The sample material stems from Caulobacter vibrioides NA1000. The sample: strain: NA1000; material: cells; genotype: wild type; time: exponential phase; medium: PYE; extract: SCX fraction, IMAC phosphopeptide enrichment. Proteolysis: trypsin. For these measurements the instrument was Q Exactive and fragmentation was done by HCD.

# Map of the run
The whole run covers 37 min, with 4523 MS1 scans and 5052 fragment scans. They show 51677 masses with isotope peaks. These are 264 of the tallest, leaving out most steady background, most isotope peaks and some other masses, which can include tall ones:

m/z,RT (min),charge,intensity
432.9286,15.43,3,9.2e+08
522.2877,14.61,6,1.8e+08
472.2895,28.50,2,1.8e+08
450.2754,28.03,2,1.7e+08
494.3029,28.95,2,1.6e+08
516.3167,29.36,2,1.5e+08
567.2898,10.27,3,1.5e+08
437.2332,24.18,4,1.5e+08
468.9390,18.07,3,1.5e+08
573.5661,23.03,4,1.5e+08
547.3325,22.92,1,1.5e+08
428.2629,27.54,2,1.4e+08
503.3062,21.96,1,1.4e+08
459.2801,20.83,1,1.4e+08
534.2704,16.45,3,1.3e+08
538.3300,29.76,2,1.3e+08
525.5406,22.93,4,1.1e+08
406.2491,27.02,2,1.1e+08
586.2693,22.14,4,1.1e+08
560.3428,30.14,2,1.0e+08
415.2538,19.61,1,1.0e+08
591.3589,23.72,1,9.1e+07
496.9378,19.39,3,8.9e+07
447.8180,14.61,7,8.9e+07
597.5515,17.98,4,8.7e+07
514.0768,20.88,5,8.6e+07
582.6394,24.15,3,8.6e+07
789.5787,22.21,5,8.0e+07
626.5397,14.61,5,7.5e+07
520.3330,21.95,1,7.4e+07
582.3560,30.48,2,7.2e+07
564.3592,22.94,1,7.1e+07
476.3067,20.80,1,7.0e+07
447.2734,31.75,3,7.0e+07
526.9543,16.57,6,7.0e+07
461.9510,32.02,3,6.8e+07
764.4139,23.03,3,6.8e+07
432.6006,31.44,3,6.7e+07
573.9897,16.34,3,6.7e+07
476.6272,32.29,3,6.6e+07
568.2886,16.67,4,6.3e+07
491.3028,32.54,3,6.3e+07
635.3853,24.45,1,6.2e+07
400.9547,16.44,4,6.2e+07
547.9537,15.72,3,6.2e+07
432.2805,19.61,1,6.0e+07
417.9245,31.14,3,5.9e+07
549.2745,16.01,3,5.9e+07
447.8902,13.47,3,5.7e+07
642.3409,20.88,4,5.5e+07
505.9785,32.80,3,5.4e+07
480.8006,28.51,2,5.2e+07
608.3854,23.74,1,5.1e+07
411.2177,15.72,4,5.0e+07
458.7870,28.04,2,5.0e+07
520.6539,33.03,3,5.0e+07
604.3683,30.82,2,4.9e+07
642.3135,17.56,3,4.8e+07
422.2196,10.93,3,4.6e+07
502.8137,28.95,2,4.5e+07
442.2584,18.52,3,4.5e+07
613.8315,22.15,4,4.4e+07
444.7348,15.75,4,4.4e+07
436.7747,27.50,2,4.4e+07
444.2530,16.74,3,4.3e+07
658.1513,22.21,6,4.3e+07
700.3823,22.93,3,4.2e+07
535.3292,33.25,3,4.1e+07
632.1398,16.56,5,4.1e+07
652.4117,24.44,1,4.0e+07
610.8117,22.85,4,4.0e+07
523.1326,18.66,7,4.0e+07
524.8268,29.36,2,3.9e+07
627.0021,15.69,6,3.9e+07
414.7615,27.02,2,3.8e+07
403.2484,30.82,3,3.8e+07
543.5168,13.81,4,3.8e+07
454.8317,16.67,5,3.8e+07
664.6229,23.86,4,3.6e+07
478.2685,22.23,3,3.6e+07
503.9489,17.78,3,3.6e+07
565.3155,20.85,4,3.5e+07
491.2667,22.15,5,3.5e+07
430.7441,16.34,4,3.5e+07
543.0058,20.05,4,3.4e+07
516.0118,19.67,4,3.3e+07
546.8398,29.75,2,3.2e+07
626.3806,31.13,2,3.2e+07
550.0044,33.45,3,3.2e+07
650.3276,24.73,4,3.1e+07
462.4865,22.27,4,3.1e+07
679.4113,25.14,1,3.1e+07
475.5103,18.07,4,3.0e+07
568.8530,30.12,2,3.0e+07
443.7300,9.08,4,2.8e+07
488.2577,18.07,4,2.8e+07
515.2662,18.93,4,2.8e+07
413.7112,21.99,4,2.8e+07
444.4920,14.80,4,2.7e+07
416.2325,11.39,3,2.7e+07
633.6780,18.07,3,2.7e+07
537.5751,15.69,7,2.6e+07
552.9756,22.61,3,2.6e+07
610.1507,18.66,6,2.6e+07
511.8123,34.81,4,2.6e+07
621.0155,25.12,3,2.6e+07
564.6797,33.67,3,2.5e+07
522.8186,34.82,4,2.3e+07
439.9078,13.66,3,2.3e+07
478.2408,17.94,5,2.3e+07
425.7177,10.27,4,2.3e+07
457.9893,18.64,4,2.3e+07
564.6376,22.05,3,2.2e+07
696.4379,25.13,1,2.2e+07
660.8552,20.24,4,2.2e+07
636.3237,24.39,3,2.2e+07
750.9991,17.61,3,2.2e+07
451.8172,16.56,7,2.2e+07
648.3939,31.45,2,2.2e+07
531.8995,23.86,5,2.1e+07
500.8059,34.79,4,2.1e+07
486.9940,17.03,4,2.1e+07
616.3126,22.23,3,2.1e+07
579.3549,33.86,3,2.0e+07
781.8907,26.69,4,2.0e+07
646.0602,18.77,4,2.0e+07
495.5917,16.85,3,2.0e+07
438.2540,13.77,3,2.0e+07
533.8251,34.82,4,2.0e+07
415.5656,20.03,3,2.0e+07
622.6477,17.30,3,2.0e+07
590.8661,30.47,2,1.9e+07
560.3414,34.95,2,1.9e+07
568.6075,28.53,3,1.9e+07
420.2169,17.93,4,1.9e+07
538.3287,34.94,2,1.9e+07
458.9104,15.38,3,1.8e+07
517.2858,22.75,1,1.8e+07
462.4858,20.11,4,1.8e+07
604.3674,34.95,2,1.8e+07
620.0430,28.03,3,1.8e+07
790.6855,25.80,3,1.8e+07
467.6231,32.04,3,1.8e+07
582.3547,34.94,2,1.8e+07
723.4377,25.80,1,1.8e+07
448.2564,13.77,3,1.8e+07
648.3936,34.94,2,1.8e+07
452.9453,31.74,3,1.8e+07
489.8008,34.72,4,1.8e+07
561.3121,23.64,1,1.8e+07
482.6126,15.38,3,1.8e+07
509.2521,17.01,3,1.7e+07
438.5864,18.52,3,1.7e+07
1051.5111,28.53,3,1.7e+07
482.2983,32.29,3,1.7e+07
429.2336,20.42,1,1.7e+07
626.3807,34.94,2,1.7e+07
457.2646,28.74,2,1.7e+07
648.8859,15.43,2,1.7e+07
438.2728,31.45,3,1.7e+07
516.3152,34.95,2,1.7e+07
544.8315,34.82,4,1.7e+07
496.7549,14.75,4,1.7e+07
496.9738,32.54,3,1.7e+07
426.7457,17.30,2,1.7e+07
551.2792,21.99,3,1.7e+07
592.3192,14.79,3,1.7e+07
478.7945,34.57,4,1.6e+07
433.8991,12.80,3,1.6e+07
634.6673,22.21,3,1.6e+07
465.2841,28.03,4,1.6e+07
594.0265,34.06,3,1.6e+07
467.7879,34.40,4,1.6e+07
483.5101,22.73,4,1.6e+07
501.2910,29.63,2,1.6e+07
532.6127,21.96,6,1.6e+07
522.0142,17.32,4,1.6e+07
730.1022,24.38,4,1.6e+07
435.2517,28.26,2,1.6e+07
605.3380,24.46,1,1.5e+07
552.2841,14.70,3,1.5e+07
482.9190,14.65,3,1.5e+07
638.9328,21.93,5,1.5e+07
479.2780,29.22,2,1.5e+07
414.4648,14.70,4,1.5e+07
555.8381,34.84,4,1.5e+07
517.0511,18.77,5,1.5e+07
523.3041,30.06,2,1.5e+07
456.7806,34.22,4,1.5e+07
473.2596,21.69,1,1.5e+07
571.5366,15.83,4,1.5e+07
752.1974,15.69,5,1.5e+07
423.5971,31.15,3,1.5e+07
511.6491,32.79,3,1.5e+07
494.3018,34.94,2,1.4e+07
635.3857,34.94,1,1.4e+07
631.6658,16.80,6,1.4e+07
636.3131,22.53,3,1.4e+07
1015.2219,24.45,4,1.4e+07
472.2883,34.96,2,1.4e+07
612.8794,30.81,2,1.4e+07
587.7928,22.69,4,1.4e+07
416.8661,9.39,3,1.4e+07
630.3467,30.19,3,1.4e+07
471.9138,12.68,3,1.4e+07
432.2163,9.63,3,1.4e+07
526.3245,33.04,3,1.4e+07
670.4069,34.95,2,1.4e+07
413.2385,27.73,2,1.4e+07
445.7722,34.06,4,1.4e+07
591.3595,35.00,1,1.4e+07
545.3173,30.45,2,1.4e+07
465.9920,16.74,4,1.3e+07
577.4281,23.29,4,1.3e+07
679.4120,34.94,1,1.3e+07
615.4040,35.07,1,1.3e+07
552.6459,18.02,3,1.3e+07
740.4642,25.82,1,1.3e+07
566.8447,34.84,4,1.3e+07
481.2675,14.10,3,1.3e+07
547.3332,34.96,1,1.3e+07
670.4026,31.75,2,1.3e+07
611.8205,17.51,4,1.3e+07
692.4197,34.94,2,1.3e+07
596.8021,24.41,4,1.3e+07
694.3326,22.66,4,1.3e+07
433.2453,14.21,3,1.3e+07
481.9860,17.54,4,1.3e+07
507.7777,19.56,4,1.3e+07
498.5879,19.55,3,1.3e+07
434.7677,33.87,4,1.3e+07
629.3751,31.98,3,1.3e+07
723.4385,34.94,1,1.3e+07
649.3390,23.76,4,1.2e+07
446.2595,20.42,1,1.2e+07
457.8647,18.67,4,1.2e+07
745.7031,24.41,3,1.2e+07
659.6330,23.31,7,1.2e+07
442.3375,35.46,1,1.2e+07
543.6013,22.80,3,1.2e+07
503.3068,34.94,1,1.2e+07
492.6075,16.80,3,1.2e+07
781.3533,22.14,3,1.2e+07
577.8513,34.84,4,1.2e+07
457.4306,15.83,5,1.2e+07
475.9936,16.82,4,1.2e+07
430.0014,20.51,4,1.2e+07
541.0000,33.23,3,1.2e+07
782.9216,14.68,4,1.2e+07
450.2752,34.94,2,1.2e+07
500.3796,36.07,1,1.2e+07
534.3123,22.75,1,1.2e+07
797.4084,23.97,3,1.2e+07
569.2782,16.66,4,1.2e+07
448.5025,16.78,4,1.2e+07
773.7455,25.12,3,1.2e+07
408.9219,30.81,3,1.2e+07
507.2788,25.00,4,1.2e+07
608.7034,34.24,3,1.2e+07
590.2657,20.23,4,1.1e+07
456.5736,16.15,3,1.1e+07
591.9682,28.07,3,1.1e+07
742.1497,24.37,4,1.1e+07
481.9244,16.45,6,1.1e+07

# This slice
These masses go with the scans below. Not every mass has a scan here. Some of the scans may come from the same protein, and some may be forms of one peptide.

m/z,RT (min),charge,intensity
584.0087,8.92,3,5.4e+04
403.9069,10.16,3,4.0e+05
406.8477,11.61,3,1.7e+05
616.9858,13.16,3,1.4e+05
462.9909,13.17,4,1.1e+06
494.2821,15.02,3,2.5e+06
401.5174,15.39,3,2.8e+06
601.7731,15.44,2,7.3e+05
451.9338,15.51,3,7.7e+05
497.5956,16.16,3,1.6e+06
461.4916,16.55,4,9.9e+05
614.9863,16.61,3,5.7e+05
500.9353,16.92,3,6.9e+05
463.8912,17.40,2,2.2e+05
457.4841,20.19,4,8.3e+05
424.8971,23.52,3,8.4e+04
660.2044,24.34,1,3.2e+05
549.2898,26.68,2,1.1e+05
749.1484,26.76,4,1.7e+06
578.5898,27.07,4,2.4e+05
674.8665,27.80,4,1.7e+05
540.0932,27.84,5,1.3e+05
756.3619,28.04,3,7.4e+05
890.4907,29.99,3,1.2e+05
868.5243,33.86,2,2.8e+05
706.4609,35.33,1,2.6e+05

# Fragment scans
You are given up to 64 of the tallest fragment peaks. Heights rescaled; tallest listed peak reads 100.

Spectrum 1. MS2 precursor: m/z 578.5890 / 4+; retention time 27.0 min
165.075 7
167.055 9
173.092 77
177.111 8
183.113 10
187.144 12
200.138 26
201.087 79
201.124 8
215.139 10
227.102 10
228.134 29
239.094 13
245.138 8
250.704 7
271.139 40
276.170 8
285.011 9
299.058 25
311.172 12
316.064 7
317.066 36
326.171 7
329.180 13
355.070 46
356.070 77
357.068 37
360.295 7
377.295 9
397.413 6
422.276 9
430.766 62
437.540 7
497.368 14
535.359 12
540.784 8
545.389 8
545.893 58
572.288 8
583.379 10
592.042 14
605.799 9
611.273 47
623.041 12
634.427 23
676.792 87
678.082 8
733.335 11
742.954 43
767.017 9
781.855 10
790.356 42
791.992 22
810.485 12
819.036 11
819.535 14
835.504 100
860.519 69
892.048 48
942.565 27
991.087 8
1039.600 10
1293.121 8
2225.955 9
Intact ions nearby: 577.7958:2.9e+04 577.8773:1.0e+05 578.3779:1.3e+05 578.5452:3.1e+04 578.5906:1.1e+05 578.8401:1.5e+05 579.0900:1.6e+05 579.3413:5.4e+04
Candidate: AELNTLSVGRPITVPEVLFKK [0.90]
Source protein: Methionine--tRNA ligase (metG, B8H5U4)
Assigned peaks: a2 (173.092); b2 (201.087); int. LNT-H2O (311.172); int. VPE (326.171); int. LNT (329.180); y3 (422.276); y7(2+) (430.766); y4 (535.359); y5 (634.427); y14(2+) (791.992); y15(2+) (835.504); y7 (860.519); y16(2+) (892.048); y17(2+) (942.565); y18-NH3(2+) (991.087)

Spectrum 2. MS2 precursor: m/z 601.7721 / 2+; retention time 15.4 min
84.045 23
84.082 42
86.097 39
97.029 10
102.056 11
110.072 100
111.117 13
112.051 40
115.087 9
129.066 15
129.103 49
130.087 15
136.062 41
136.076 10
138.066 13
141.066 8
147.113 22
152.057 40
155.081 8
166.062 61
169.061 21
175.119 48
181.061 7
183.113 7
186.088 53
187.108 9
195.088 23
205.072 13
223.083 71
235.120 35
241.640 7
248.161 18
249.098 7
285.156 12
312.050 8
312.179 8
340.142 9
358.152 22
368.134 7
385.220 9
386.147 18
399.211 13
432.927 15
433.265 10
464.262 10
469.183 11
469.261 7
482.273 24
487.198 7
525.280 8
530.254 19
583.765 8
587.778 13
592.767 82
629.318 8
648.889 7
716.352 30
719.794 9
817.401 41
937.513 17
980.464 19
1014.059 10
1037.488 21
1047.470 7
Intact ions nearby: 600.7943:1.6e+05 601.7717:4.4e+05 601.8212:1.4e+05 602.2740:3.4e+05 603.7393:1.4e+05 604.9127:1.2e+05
Candidate: [Formyl]-HGYTSVMSHR [0.90]
Source protein: Enolase (eno, B8GW68)
Assigned peaks: imm(H) (110.072); imm(Y) (136.076); a1 (138.066); b1 (166.062); y1 (175.119); int. SV (187.108); a2 (195.088); b2-H2O (205.072); b2 (223.083); y2 (312.179); a3 (358.152); b3-H2O (368.134); b3 (386.147); y3 (399.211); b4-H2O (469.183); b4 (487.198); y4 (530.254); p-H2O(2+) (592.767); y5 (629.318); y6 (716.352); y7 (817.401); y8 (980.464); y9 (1037.488)

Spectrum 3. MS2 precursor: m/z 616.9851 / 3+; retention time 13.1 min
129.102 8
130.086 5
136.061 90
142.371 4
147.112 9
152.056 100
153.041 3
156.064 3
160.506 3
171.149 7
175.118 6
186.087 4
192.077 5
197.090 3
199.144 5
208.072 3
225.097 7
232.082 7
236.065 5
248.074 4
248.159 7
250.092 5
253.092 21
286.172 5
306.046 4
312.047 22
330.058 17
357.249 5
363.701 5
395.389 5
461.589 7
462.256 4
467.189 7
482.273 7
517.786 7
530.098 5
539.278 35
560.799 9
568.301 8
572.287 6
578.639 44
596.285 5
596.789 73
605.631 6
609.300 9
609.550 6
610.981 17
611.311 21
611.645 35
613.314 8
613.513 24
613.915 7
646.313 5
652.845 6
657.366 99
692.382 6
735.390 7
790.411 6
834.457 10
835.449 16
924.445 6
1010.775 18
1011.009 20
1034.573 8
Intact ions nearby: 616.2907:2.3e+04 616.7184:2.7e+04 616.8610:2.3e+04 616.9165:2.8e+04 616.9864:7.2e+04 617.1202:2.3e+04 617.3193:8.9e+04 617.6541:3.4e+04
Candidate: DHVDNAIRRDPVTGQR [0.90]
Source protein: PKHD-type hydroxylase CC_0027 (CC_0027, Q9AC39)
Assigned peaks: y1 (175.118); a2 (225.097); b2 (253.092); b4 (467.189); b9(2+) (539.278); y15(3+) (578.639); b10(2+) (596.789); p-H2O(3+) (610.981); p-NH3(3+) (611.311); p-NH3(3+) iso1 (611.645); y6 (657.366); y14-NH3(2+) (790.411)

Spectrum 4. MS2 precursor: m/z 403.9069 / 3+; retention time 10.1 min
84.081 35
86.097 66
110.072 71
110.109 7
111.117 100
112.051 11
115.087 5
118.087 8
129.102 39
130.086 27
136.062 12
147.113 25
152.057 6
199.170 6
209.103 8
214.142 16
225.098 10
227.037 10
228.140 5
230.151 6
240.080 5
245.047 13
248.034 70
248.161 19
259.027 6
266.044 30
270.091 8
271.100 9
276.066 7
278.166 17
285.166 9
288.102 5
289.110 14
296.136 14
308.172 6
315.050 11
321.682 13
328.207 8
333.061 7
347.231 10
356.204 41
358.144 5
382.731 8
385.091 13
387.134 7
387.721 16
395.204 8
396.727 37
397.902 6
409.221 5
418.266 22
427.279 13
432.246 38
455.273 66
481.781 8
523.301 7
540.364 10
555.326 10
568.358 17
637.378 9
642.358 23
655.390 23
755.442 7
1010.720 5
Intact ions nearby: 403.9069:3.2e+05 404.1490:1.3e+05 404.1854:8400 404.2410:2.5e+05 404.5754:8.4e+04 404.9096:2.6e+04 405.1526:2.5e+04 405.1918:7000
Candidate: RQAVISHAVTK [0.99]
Source protein: Type I restriction-modification system specificity subunit (CCNA_00657, A0A0H3C7H7)
Assigned peaks: imm(K-NH3) (84.081); imm(L/I) (86.097); imm(H) (110.072); y1-H2O (129.102); y1-NH3 (130.086); y1 (147.113); int. HA (209.103); int. SH (225.098); b4(2+) (228.140); y2-H2O (230.151); y2 (248.161); y5(2+) (278.166); b2 (285.166); int. SHA (296.136); int. HAV (308.172); y6(2+) (321.682); a3 (328.207); y3 (347.231); b3 (356.204); b7-H2O(2+) (387.721); int. SHAV (395.204); b7(2+) (396.727); p-H2O(3+) (397.902); int. ISHA (409.221); y4 (418.266); a4 (427.279); b8(2+) (432.246); b4 (455.273); b9(2+) (481.781); b10-H2O(2+) (523.301); a5 (540.364); y5 (555.326); b5 (568.358); b6-H2O (637.378); y6 (642.358); b6 (655.390); y7 (755.442)

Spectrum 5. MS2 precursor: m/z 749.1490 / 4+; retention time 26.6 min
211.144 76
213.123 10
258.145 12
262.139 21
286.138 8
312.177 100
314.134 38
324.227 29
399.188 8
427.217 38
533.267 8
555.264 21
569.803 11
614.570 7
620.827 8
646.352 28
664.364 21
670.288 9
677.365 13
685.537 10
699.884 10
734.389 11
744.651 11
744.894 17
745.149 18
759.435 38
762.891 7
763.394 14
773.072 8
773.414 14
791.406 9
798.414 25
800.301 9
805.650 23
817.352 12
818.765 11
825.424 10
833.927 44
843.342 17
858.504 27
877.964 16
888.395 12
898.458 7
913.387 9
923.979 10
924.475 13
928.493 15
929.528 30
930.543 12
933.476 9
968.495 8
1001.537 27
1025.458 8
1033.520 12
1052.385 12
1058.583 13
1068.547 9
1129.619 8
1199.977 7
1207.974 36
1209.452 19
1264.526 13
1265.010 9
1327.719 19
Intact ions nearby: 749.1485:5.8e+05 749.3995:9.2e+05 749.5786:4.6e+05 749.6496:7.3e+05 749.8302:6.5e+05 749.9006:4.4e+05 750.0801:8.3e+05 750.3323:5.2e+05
Candidate: no confident match

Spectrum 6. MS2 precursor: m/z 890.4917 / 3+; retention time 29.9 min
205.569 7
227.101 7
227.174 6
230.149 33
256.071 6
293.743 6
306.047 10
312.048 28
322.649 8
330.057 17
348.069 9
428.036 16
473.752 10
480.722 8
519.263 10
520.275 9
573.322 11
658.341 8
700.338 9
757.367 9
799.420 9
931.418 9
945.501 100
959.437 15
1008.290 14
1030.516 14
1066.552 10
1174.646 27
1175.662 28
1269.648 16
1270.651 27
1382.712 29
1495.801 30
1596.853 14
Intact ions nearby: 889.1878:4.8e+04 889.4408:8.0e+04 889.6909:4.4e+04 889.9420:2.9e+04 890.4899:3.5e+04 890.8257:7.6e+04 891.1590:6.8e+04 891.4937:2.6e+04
Candidate: LLT[Formyl]GERPEPTFLITKPFQPETVK [0.15] / LLTGERPEPT[Formyl]FLITKPFQPETVK [0.15] / [Formyl]-LLTGERPEPTFLITKPFQPETVK [0.10] / other [0.60]
Source protein: Anti-anti sigma factor/receiver protein PhyR (phyR, A0A0H3CBZ6), if the peptide is right
Assigned peaks (best match): int. PE (227.101); b2 (227.174); int. TK (230.149); y5 (573.322); y8 (945.501); y10 (1174.646); b11 (1269.648); b12 (1382.712); b13 (1495.801); b14 (1596.853)

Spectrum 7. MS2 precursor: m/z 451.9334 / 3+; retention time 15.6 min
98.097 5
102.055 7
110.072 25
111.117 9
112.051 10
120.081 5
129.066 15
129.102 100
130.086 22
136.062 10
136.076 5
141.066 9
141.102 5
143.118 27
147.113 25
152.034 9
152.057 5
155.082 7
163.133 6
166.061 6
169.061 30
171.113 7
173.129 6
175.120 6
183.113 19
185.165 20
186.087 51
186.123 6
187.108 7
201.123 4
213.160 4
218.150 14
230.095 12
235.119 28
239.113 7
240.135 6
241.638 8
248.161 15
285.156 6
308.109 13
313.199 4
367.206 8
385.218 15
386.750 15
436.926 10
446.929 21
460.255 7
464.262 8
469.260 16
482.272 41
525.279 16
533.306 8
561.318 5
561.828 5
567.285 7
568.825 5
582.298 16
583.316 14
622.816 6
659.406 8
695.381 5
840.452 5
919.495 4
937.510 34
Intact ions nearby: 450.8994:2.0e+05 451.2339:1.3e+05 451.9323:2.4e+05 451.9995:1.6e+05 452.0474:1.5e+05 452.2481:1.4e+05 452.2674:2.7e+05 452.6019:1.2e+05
Candidate: LTYFGVGIATLAK [0.60] / other [0.40]
Source protein: Resolvase (CA606_18310, A0A290MPZ3), if the peptide is right
Assigned peaks: imm(F) (120.081); y1-H2O (129.102); y1-NH3 (130.086); imm(Y) (136.076); y1 (147.113); y2-NH3 (201.123); y2 (218.150); y8(2+) (386.750); y11-H2O(2+) (561.318); b5 (582.298)

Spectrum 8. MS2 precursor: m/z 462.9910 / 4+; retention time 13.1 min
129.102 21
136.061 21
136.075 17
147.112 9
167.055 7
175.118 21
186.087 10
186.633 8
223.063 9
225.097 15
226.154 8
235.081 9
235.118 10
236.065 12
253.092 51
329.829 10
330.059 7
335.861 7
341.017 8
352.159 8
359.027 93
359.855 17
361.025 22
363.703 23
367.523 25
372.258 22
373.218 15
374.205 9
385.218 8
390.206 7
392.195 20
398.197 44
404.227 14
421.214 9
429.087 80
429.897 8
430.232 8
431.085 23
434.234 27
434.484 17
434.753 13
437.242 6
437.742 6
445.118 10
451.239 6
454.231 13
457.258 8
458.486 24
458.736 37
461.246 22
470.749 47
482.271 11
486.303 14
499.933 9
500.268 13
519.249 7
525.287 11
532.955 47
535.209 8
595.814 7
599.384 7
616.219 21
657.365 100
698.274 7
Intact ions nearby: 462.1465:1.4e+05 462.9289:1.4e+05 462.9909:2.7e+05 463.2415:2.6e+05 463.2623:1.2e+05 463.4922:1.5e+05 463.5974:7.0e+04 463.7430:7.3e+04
The same neutral mass as scan 3, at another charge and at about the same time. The peaks in common include scan 3's b2, y1 and y6.
Candidate: DHVDNAIRRDPVTGQR [0.90]
Source protein: PKHD-type hydroxylase CC_0027 (CC_0027, Q9AC39)
Assigned peaks: y1 (175.118); a2 (225.097); b2-H2O (235.081); b2 (253.092); b3 (352.159); b9(3+) (359.855); b10(3+) (398.197); y15(4+) (434.234); y15(4+) iso1 (434.484); p-H2O(4+) (458.486); p-NH3(4+) (458.736); y4 (461.246); y13(3+) (499.933); y13(3+) iso1 (500.268); int. RRDP (525.287); y14(3+) (532.955); y6 (657.365)

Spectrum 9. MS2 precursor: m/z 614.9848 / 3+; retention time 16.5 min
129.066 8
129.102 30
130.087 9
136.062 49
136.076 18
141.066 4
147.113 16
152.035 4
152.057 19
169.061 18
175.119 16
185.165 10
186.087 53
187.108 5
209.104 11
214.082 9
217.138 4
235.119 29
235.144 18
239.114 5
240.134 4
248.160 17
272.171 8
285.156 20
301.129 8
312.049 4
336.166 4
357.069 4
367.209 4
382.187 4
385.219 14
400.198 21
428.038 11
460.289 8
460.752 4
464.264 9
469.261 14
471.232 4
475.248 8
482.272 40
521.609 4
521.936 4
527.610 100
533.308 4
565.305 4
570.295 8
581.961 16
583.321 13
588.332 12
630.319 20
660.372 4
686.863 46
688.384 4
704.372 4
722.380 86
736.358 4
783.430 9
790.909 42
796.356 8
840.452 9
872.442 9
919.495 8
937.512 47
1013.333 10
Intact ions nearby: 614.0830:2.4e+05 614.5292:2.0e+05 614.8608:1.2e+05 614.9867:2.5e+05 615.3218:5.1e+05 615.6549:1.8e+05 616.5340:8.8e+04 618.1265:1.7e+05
Candidate: VYHALGREEQAETALR [0.99]
Source protein: Integral membrane protein (CCNA_00516, A0A0H3C5M9)
Assigned peaks: imm(Y) (136.076); y1 (175.119); a2 (235.144); b3-H2O (382.187); b3 (400.198); y4 (460.289); b4 (471.232); y14(3+) (527.610); y15(3+) (581.961); y11(2+) (630.319); y6 (660.372); y12(2+) (686.863); y13(2+) (722.380); y14(2+) (790.909); y15(2+) (872.442)

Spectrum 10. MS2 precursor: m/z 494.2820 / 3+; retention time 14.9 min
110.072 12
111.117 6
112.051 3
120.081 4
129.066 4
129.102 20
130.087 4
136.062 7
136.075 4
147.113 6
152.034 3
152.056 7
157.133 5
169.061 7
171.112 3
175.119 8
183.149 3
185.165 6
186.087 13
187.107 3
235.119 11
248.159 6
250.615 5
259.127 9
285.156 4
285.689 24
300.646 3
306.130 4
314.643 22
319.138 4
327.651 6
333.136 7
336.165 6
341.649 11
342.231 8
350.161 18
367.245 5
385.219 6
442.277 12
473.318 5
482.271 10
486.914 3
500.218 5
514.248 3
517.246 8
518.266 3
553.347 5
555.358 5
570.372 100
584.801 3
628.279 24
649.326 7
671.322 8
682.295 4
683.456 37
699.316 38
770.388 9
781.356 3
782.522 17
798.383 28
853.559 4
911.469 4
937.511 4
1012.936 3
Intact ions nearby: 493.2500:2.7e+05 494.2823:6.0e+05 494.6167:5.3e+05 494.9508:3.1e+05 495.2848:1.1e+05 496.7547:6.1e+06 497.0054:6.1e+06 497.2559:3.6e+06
Candidate: NRDNQAVLPLRGK [0.99]
Source protein: DNA gyrase subunit B (gyrB, B8GXQ0)
Assigned peaks: y1-H2O (129.102); y1-NH3 (130.087); y1 (147.113); int. AV (171.112); y2-NH3 (187.107); b4(2+) (250.615); y5(2+) (285.689); b5-NH3(2+) (306.130); b5(2+) (314.643); b6-NH3(2+) (341.649); y6(2+) (342.231); b6(2+) (350.161); int. PLR (367.245); y4 (473.318); b4 (500.218); y5-NH3 (553.347); y5 (570.372); b5 (628.279); a6 (671.322); b6-NH3 (682.295); y6 (683.456); b6 (699.316); a7 (770.388); b7-NH3 (781.356); y7 (782.522); b7 (798.383); y8 (853.559); b8 (911.469)

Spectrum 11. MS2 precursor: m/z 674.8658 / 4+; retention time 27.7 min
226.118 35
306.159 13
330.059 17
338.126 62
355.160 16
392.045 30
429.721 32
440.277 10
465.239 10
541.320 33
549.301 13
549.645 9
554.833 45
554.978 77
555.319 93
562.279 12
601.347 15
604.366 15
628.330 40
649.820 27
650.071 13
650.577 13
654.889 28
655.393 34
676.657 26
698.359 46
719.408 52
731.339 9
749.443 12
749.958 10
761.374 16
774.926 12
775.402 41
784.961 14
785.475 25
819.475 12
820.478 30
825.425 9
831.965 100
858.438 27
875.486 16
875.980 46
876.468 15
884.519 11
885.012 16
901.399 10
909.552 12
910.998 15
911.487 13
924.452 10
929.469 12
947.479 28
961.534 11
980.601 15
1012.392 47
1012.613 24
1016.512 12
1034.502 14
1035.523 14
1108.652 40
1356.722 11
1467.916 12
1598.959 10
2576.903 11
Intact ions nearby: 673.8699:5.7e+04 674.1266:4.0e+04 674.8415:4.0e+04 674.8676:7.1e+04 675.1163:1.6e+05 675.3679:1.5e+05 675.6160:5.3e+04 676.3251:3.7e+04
Candidate: DKGDLVFTASPQETVGAAAALLHTRK [0.90]
Source protein: CBS domain containing protein (CCNA_02709, A0A0H3CBA0)
Assigned peaks: b2-H2O (226.118); b6-NH3(2+) (306.159); int. PQE (355.160); b8-H2O(2+) (429.721); b9-H2O(2+) (465.239); y4 (541.320); y11(2+) (554.833); y16(3+) (554.978); y12(2+) (604.366); b6 (628.330); y13(2+) (654.889); y13(2+) iso1 (655.393); y14(2+) (719.408); y15-NH3(2+) (774.926); b7 (775.402); y16(2+) (831.965); b8-H2O (858.438); y17(2+) (875.486); y8 (909.552); y18(2+) (910.998); b9-H2O (929.469); b9 (947.479); y19(2+) (961.534); y9 (980.601); b10-H2O (1016.512); b10 (1034.502); y11 (1108.652)

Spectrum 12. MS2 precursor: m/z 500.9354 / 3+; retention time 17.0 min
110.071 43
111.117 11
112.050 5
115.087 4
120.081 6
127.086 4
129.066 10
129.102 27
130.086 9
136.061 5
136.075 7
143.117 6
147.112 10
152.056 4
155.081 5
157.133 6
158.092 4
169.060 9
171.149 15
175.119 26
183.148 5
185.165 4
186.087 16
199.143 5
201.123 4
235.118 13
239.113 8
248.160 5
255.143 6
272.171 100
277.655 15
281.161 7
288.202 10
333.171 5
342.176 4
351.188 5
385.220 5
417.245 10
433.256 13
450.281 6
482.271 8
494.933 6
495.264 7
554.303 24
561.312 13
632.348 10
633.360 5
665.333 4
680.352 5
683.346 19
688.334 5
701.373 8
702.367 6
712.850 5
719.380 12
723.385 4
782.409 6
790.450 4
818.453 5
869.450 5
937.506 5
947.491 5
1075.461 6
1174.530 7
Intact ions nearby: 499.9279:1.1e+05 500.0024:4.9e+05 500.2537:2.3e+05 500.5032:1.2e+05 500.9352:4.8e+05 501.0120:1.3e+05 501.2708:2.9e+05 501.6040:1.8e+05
Candidate: RYLQASVEHELR [0.99]
Source protein: Methyltransferase (CCNA_01056, A0A0H3C6D5)
Assigned peaks: imm(H) (110.071); imm(Y) (136.075); y1-NH3 (158.092); y1 (175.119); y4(2+) (277.655); b4(2+) (281.161); y2 (288.202); y5-H2O(2+) (333.171); y5(2+) (342.176); b6-H2O(2+) (351.188); y3 (417.245); b3 (433.256); p-H2O(3+) (494.933); p-NH3(3+) (495.264); y4 (554.303); b4 (561.312); b5 (632.348); y5-H2O (665.333); y5 (683.346); b6-H2O (701.373); b6 (719.380); y6 (782.409); a7 (790.450); b7 (818.453); y7 (869.450); b8 (947.491)

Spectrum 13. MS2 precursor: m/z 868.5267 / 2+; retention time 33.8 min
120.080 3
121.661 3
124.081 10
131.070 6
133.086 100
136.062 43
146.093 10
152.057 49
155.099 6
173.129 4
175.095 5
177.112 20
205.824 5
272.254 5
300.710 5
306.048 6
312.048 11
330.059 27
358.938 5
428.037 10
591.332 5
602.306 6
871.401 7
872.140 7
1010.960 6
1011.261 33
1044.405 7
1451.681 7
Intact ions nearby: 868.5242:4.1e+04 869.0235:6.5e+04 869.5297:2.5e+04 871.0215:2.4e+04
Candidate: none found

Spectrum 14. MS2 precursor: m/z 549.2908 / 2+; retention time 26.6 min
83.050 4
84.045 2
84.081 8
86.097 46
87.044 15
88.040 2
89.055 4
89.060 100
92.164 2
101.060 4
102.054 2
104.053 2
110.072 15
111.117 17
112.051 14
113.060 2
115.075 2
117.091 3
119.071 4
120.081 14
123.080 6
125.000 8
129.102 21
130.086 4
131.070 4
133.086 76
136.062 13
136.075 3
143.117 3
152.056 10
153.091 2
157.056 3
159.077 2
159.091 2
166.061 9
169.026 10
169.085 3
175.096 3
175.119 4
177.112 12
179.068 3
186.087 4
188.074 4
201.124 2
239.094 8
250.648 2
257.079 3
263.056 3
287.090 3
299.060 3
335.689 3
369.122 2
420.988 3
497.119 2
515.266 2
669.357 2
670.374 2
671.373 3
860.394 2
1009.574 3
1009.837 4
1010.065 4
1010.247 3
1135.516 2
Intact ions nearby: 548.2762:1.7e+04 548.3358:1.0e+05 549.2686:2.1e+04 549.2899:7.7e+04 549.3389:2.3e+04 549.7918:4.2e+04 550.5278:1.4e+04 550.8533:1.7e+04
Candidate: unassigned

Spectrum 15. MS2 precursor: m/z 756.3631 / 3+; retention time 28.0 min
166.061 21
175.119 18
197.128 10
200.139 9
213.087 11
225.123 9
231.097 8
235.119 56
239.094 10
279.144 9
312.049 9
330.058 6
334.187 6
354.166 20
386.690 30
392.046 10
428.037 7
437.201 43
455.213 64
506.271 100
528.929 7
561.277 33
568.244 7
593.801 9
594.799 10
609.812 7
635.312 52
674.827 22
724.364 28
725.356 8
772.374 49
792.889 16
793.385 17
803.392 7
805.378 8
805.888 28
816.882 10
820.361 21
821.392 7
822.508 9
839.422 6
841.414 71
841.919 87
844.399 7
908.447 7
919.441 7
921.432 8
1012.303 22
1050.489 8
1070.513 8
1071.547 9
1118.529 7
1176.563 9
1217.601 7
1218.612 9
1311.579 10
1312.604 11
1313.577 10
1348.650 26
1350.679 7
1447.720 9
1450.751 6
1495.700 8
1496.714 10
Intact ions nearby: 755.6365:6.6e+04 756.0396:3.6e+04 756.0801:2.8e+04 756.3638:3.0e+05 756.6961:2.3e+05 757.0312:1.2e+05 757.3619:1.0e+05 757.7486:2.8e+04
Candidate: [Gln->pyro-Glu]-QIETMPHVMFGGLAHEPAYR [0.99]
Source protein: Adenosylmethionine-8-amino-7-oxononanoate aminotransferase (bioA, A0A0H3C742)
Assigned peaks: y1 (175.119); a2 (197.128); int. ET-H2O (213.087); b2 (225.123); int. ET (231.097); int. PH (235.119); int. PHV (334.187); b3 (354.166); y6(2+) (386.690); b4-H2O (437.201); b4 (455.213); y4 (506.271); b5-H2O (568.244); y5 (635.312); y12(2+) (674.827); y13(2+) (724.364); y6 (772.374); y14(2+) (792.889); y14(2+) iso1 (793.385); b15(2+) (816.882); b7 (820.361); y15(2+) (841.414); y15(2+) iso1 (841.919); b8 (919.441); b17-NH3(2+) (921.432); b9 (1050.489); y11 (1217.601); y11 iso1 (1218.612); b12 (1311.579); y12 (1348.650); y13 (1447.720); b14 (1495.700); b14 iso1 (1496.714)

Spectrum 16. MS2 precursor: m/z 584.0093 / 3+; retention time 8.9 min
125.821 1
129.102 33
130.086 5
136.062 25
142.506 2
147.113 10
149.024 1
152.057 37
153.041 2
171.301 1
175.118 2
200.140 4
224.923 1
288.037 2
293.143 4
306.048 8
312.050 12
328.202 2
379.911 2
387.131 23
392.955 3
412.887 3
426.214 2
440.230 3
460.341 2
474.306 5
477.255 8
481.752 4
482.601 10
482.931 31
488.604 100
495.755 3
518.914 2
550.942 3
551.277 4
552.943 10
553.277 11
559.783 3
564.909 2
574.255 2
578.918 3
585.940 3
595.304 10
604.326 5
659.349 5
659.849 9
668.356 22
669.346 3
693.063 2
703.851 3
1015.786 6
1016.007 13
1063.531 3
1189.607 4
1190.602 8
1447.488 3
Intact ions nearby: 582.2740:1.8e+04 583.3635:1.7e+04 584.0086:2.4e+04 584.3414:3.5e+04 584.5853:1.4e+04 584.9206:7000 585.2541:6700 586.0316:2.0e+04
Candidate: none found

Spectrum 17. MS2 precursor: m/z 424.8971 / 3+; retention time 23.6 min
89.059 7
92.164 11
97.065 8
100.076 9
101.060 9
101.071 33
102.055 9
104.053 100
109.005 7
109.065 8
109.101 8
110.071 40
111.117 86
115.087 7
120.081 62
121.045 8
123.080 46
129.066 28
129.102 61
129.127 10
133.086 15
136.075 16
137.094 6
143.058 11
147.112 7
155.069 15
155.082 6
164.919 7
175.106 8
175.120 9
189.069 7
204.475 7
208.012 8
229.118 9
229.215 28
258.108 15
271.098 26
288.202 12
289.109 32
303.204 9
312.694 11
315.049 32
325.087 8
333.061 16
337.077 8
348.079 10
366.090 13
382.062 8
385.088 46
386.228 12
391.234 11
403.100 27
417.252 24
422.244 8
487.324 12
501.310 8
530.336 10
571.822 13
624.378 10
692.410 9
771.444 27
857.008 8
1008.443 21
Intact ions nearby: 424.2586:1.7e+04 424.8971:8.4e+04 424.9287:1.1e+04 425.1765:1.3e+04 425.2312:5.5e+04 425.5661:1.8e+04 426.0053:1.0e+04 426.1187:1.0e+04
Candidate: MGAEIFHALK[Formyl]K [0.75] / other [0.25]
Source protein: Enolase (eno, B8GW68), if the peptide is right
Assigned peaks: imm(E) (102.055); imm(M) (104.053); imm(H) (110.071); imm(F) (120.081); y1-H2O (129.102); y1 (147.112); b2 (189.069); int. GAE (258.108); y2 (303.204); y5(2+) (312.694); y6(2+) (386.228); y4 (487.324); y5 (624.378); y6 (771.444)

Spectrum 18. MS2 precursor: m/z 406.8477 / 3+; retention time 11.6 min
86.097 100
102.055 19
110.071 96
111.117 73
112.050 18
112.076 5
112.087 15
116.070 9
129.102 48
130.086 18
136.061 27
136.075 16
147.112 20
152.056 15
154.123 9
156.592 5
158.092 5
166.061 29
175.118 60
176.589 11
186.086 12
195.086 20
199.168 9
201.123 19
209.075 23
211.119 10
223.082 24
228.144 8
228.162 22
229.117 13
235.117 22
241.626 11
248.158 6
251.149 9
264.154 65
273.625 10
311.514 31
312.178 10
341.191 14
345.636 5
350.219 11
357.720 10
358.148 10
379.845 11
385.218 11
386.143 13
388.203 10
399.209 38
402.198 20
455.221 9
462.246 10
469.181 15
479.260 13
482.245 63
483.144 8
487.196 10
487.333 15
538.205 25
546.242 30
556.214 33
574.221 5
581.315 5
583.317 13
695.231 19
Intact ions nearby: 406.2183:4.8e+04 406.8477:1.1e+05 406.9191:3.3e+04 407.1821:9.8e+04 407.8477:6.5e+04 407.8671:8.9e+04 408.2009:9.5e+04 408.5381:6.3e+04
Against scan 2, the neutral mass is about 15.99 Da heavier. Recurring here: scan 2's b1, b2, b3, b4, y1, y2 and y3. Shifted by that mass: that scan's y4 to 546.242.
Candidate: [Formyl]-HGYTSVM[Oxidation]SHR [0.80] / other [0.20]
Source protein: Enolase (eno, B8GW68), if the peptide is right
Assigned peaks: imm(H) (110.071); imm(R-NH3) (112.087); imm(Y) (136.075); y2(2+) (156.592); y1-NH3 (158.092); b1 (166.061); y1 (175.118); a2 (195.086); b2 (223.082); y4-CH4SO(2+) (241.626); y4(2+) (273.625); y2 (312.178); a3 (358.148); b3 (386.143); y3 (399.209); b4-H2O (469.181); y4-CH4SO (482.245); b4 (487.196); y4 (546.242); b5-H2O (556.214); b5 (574.221); y5-CH4SO (581.315)

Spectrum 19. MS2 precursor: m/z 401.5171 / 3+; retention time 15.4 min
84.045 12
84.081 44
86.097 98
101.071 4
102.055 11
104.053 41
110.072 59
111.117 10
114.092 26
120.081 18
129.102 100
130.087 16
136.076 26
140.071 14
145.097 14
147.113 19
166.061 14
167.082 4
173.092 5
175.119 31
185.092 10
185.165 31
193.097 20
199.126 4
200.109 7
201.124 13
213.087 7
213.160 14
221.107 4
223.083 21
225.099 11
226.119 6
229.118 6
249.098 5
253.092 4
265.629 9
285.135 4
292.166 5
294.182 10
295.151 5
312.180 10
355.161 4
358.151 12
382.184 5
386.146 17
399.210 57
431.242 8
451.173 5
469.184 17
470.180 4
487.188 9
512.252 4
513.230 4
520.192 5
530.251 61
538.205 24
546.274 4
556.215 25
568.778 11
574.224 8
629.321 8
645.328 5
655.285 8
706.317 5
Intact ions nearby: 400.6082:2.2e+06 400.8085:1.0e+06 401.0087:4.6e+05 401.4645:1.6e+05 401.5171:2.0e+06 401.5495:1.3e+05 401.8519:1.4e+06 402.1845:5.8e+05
Same neutral mass as scan 2, in a different charge state and at about the same time. Recurring here: that scan's b1, b2, b3, y1, y2, y3, y4 and y5.
Candidate: [Formyl]-HGYTSVMSHR [0.80] / other [0.20]
Source protein: Enolase (eno, B8GW68), if the peptide is right
Assigned peaks: imm(M) (104.053); imm(H) (110.072); imm(Y) (136.076); b1 (166.061); y1 (175.119); y3(2+) (200.109); b2 (223.083); int. SH (225.099); y4(2+) (265.629); y2-NH3 (295.151); y2 (312.180); a3 (358.151); y3-NH3 (382.184); b3 (386.146); y3 (399.210); b4-H2O (469.184); y4-NH3 (513.230); y4 (530.251); b5-H2O (556.215); b5 (574.224); y5 (629.321); b6-H2O (655.285)

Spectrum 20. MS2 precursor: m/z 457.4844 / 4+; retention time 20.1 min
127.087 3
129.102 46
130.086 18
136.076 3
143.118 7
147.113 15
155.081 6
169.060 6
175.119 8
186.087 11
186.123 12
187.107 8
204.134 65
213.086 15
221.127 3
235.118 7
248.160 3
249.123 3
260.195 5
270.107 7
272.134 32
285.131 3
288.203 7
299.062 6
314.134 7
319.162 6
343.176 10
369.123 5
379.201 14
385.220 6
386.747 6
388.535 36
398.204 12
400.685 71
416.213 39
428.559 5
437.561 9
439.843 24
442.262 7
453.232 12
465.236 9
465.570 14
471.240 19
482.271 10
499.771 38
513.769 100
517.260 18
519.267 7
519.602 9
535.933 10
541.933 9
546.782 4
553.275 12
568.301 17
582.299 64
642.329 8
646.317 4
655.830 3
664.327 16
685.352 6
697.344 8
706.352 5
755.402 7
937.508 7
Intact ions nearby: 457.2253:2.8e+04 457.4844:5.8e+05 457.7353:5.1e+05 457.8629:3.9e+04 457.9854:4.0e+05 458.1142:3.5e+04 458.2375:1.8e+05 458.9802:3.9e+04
Candidate: RDARGEDLLHFTPDGK [0.99]
Source protein: Aminoacyl peptidase (CCNA_02753, A0A0H3C9W9)
Assigned peaks: y1-H2O (129.102); y1-NH3 (130.086); y1 (147.113); y2-H2O (186.123); y2-NH3 (187.107); y2 (204.134); int. PD (213.086); int. FT-CO (221.127); int. FT (249.123); int. PDG (270.107); b2 (272.134); int. TPD (314.134); y3 (319.162); b3 (343.176); b10(3+) (388.535); y4-H2O (398.204); b7(2+) (400.685); y4 (416.213); b11(3+) (437.561); p-NH3(4+) (453.232); b12(3+) (471.240); b9(2+) (513.769); y5 (517.260); y14(3+) (519.267); y14(3+) iso1 (519.602); b14(3+) (541.933); b10(2+) (582.299); y6-H2O (646.317); b11(2+) (655.830); y6 (664.327); b12-H2O(2+) (697.344); b12(2+) (706.352)

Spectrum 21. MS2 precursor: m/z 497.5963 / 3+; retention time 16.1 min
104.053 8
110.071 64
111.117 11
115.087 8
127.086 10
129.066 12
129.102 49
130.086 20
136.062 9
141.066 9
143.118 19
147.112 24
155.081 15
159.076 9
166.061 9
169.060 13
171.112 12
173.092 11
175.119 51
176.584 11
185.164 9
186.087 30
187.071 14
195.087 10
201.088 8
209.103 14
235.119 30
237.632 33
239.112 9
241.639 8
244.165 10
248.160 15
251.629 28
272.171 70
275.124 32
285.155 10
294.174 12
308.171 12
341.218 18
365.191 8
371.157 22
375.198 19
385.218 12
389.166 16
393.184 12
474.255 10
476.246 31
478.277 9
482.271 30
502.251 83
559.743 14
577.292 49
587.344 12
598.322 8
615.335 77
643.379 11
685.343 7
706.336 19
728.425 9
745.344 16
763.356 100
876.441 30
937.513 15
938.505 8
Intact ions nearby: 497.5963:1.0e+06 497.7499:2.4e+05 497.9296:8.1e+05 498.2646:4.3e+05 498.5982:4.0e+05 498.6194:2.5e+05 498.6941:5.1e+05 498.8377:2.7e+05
Candidate: HHNLLIGETTAER [0.99]
Source protein: Cell shape-determining protein MreB (mreB, A0A0H3C7V4)
Assigned peaks: imm(H) (110.071); int. IG-CO (143.118); int. TA-H2O (155.081); int. GE-CO (159.076); int. GE-H2O (169.060); int. IG (171.112); int. TA (173.092); y1 (175.119); int. GE (187.071); b3(2+) (195.087); int. AE (201.088); b4(2+) (251.629); b2 (275.124); b5(2+) (308.171); int. NLL (341.218); int. HNL (365.191); b3-H2O (371.157); y3 (375.198); b3 (389.166); a4 (474.255); y4 (476.246); int. HNLL (478.277); b4 (502.251); y5 (577.292); a5 (587.344); b5 (615.335); y6 (706.336); b6 (728.425); y7-H2O (745.344); y7 (763.356); y8 (876.441)

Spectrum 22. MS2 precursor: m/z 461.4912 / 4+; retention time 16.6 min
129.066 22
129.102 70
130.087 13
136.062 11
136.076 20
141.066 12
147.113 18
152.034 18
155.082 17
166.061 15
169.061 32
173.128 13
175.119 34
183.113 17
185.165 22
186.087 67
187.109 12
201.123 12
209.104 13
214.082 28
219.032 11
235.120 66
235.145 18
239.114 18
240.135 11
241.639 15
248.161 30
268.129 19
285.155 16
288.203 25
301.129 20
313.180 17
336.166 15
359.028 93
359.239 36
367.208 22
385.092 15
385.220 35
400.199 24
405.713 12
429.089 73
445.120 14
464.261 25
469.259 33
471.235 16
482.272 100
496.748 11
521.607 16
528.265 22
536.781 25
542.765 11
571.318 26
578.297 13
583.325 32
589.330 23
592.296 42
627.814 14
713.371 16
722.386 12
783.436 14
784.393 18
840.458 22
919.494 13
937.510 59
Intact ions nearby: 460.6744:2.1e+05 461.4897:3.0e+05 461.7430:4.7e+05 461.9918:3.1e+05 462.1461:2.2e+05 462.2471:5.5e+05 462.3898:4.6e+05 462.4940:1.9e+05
Same neutral mass as scan 9, in a different charge state and at about the same time. The peaks in common include scan 9's b3, b4, y1 and y13(2+).
Candidate: VYHALGREEQAETALR [0.99]
Source protein: Integral membrane protein (CCNA_00516, A0A0H3C5M9)
Assigned peaks: imm(Y) (136.076); y1 (175.119); a2 (235.145); y2 (288.203); y3 (359.239); b3 (400.199); b4 (471.235); b9(2+) (528.265); y5-H2O (571.318); y5 (589.330); b10(2+) (592.296); b11(2+) (627.814); y13-H2O(2+) (713.371); y13(2+) (722.386)

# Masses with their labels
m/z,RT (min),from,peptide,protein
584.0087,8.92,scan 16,unassigned,-
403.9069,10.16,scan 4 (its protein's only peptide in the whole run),RQAVISHAVTK,Type I restriction-modification system specificity subunit (A0A0H3C7H7) (rests on one peptide)
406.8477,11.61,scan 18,[Formyl]-HGYTSVM[Oxidation]SHR (uncertain),"eno, if the peptide is right"
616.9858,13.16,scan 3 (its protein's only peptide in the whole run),DHVDNAIRRDPVTGQR,CC_0027 (rests on one peptide)
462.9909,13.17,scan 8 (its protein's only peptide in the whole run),DHVDNAIRRDPVTGQR,CC_0027 (rests on one peptide)
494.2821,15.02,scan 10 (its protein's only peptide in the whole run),NRDNQAVLPLRGK,gyrB (rests on one peptide)
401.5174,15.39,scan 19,[Formyl]-HGYTSVMSHR (uncertain),"eno, if the peptide is right"
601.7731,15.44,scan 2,[Formyl]-HGYTSVMSHR,eno
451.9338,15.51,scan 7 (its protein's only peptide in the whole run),LTYFGVGIATLAK (uncertain),"Resolvase (A0A290MPZ3), if the peptide is right (rests on one peptide)"
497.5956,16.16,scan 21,HHNLLIGETTAER,mreB
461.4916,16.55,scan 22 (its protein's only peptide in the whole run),VYHALGREEQAETALR,Integral membrane protein (A0A0H3C5M9) (rests on one peptide)
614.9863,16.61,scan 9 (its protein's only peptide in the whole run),VYHALGREEQAETALR,Integral membrane protein (A0A0H3C5M9) (rests on one peptide)
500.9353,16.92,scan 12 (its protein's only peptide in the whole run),RYLQASVEHELR,Methyltransferase (A0A0H3C6D5) (rests on one peptide)
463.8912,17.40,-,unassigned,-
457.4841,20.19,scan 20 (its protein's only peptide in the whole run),RDARGEDLLHFTPDGK,Aminoacyl peptidase (A0A0H3C9W9) (rests on one peptide)
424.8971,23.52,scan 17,MGAEIFHALK[Formyl]K (uncertain),"eno, if the peptide is right"
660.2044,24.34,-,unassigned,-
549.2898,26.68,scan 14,unassigned,-
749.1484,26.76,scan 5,unassigned,-
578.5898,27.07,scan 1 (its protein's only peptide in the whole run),AELNTLSVGRPITVPEVLFKK,metG (rests on one peptide)
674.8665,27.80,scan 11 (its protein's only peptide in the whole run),DKGDLVFTASPQETVGAAAALLHTRK,CBS domain containing protein (A0A0H3CBA0) (rests on one peptide)
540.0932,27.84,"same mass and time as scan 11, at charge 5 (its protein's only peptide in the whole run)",DKGDLVFTASPQETVGAAAALLHTRK,CBS domain containing protein (A0A0H3CBA0) (rests on one peptide)
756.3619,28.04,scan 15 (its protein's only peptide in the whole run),[Gln->pyro-Glu]-QIETMPHVMFGGLAHEPAYR,bioA (rests on one peptide)
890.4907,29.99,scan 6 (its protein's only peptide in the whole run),LLT[Formyl]GERPEPTFLITKPFQPETVK (only a guess),"phyR, if the peptide is right (rests on one peptide)"
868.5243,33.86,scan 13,unassigned,-
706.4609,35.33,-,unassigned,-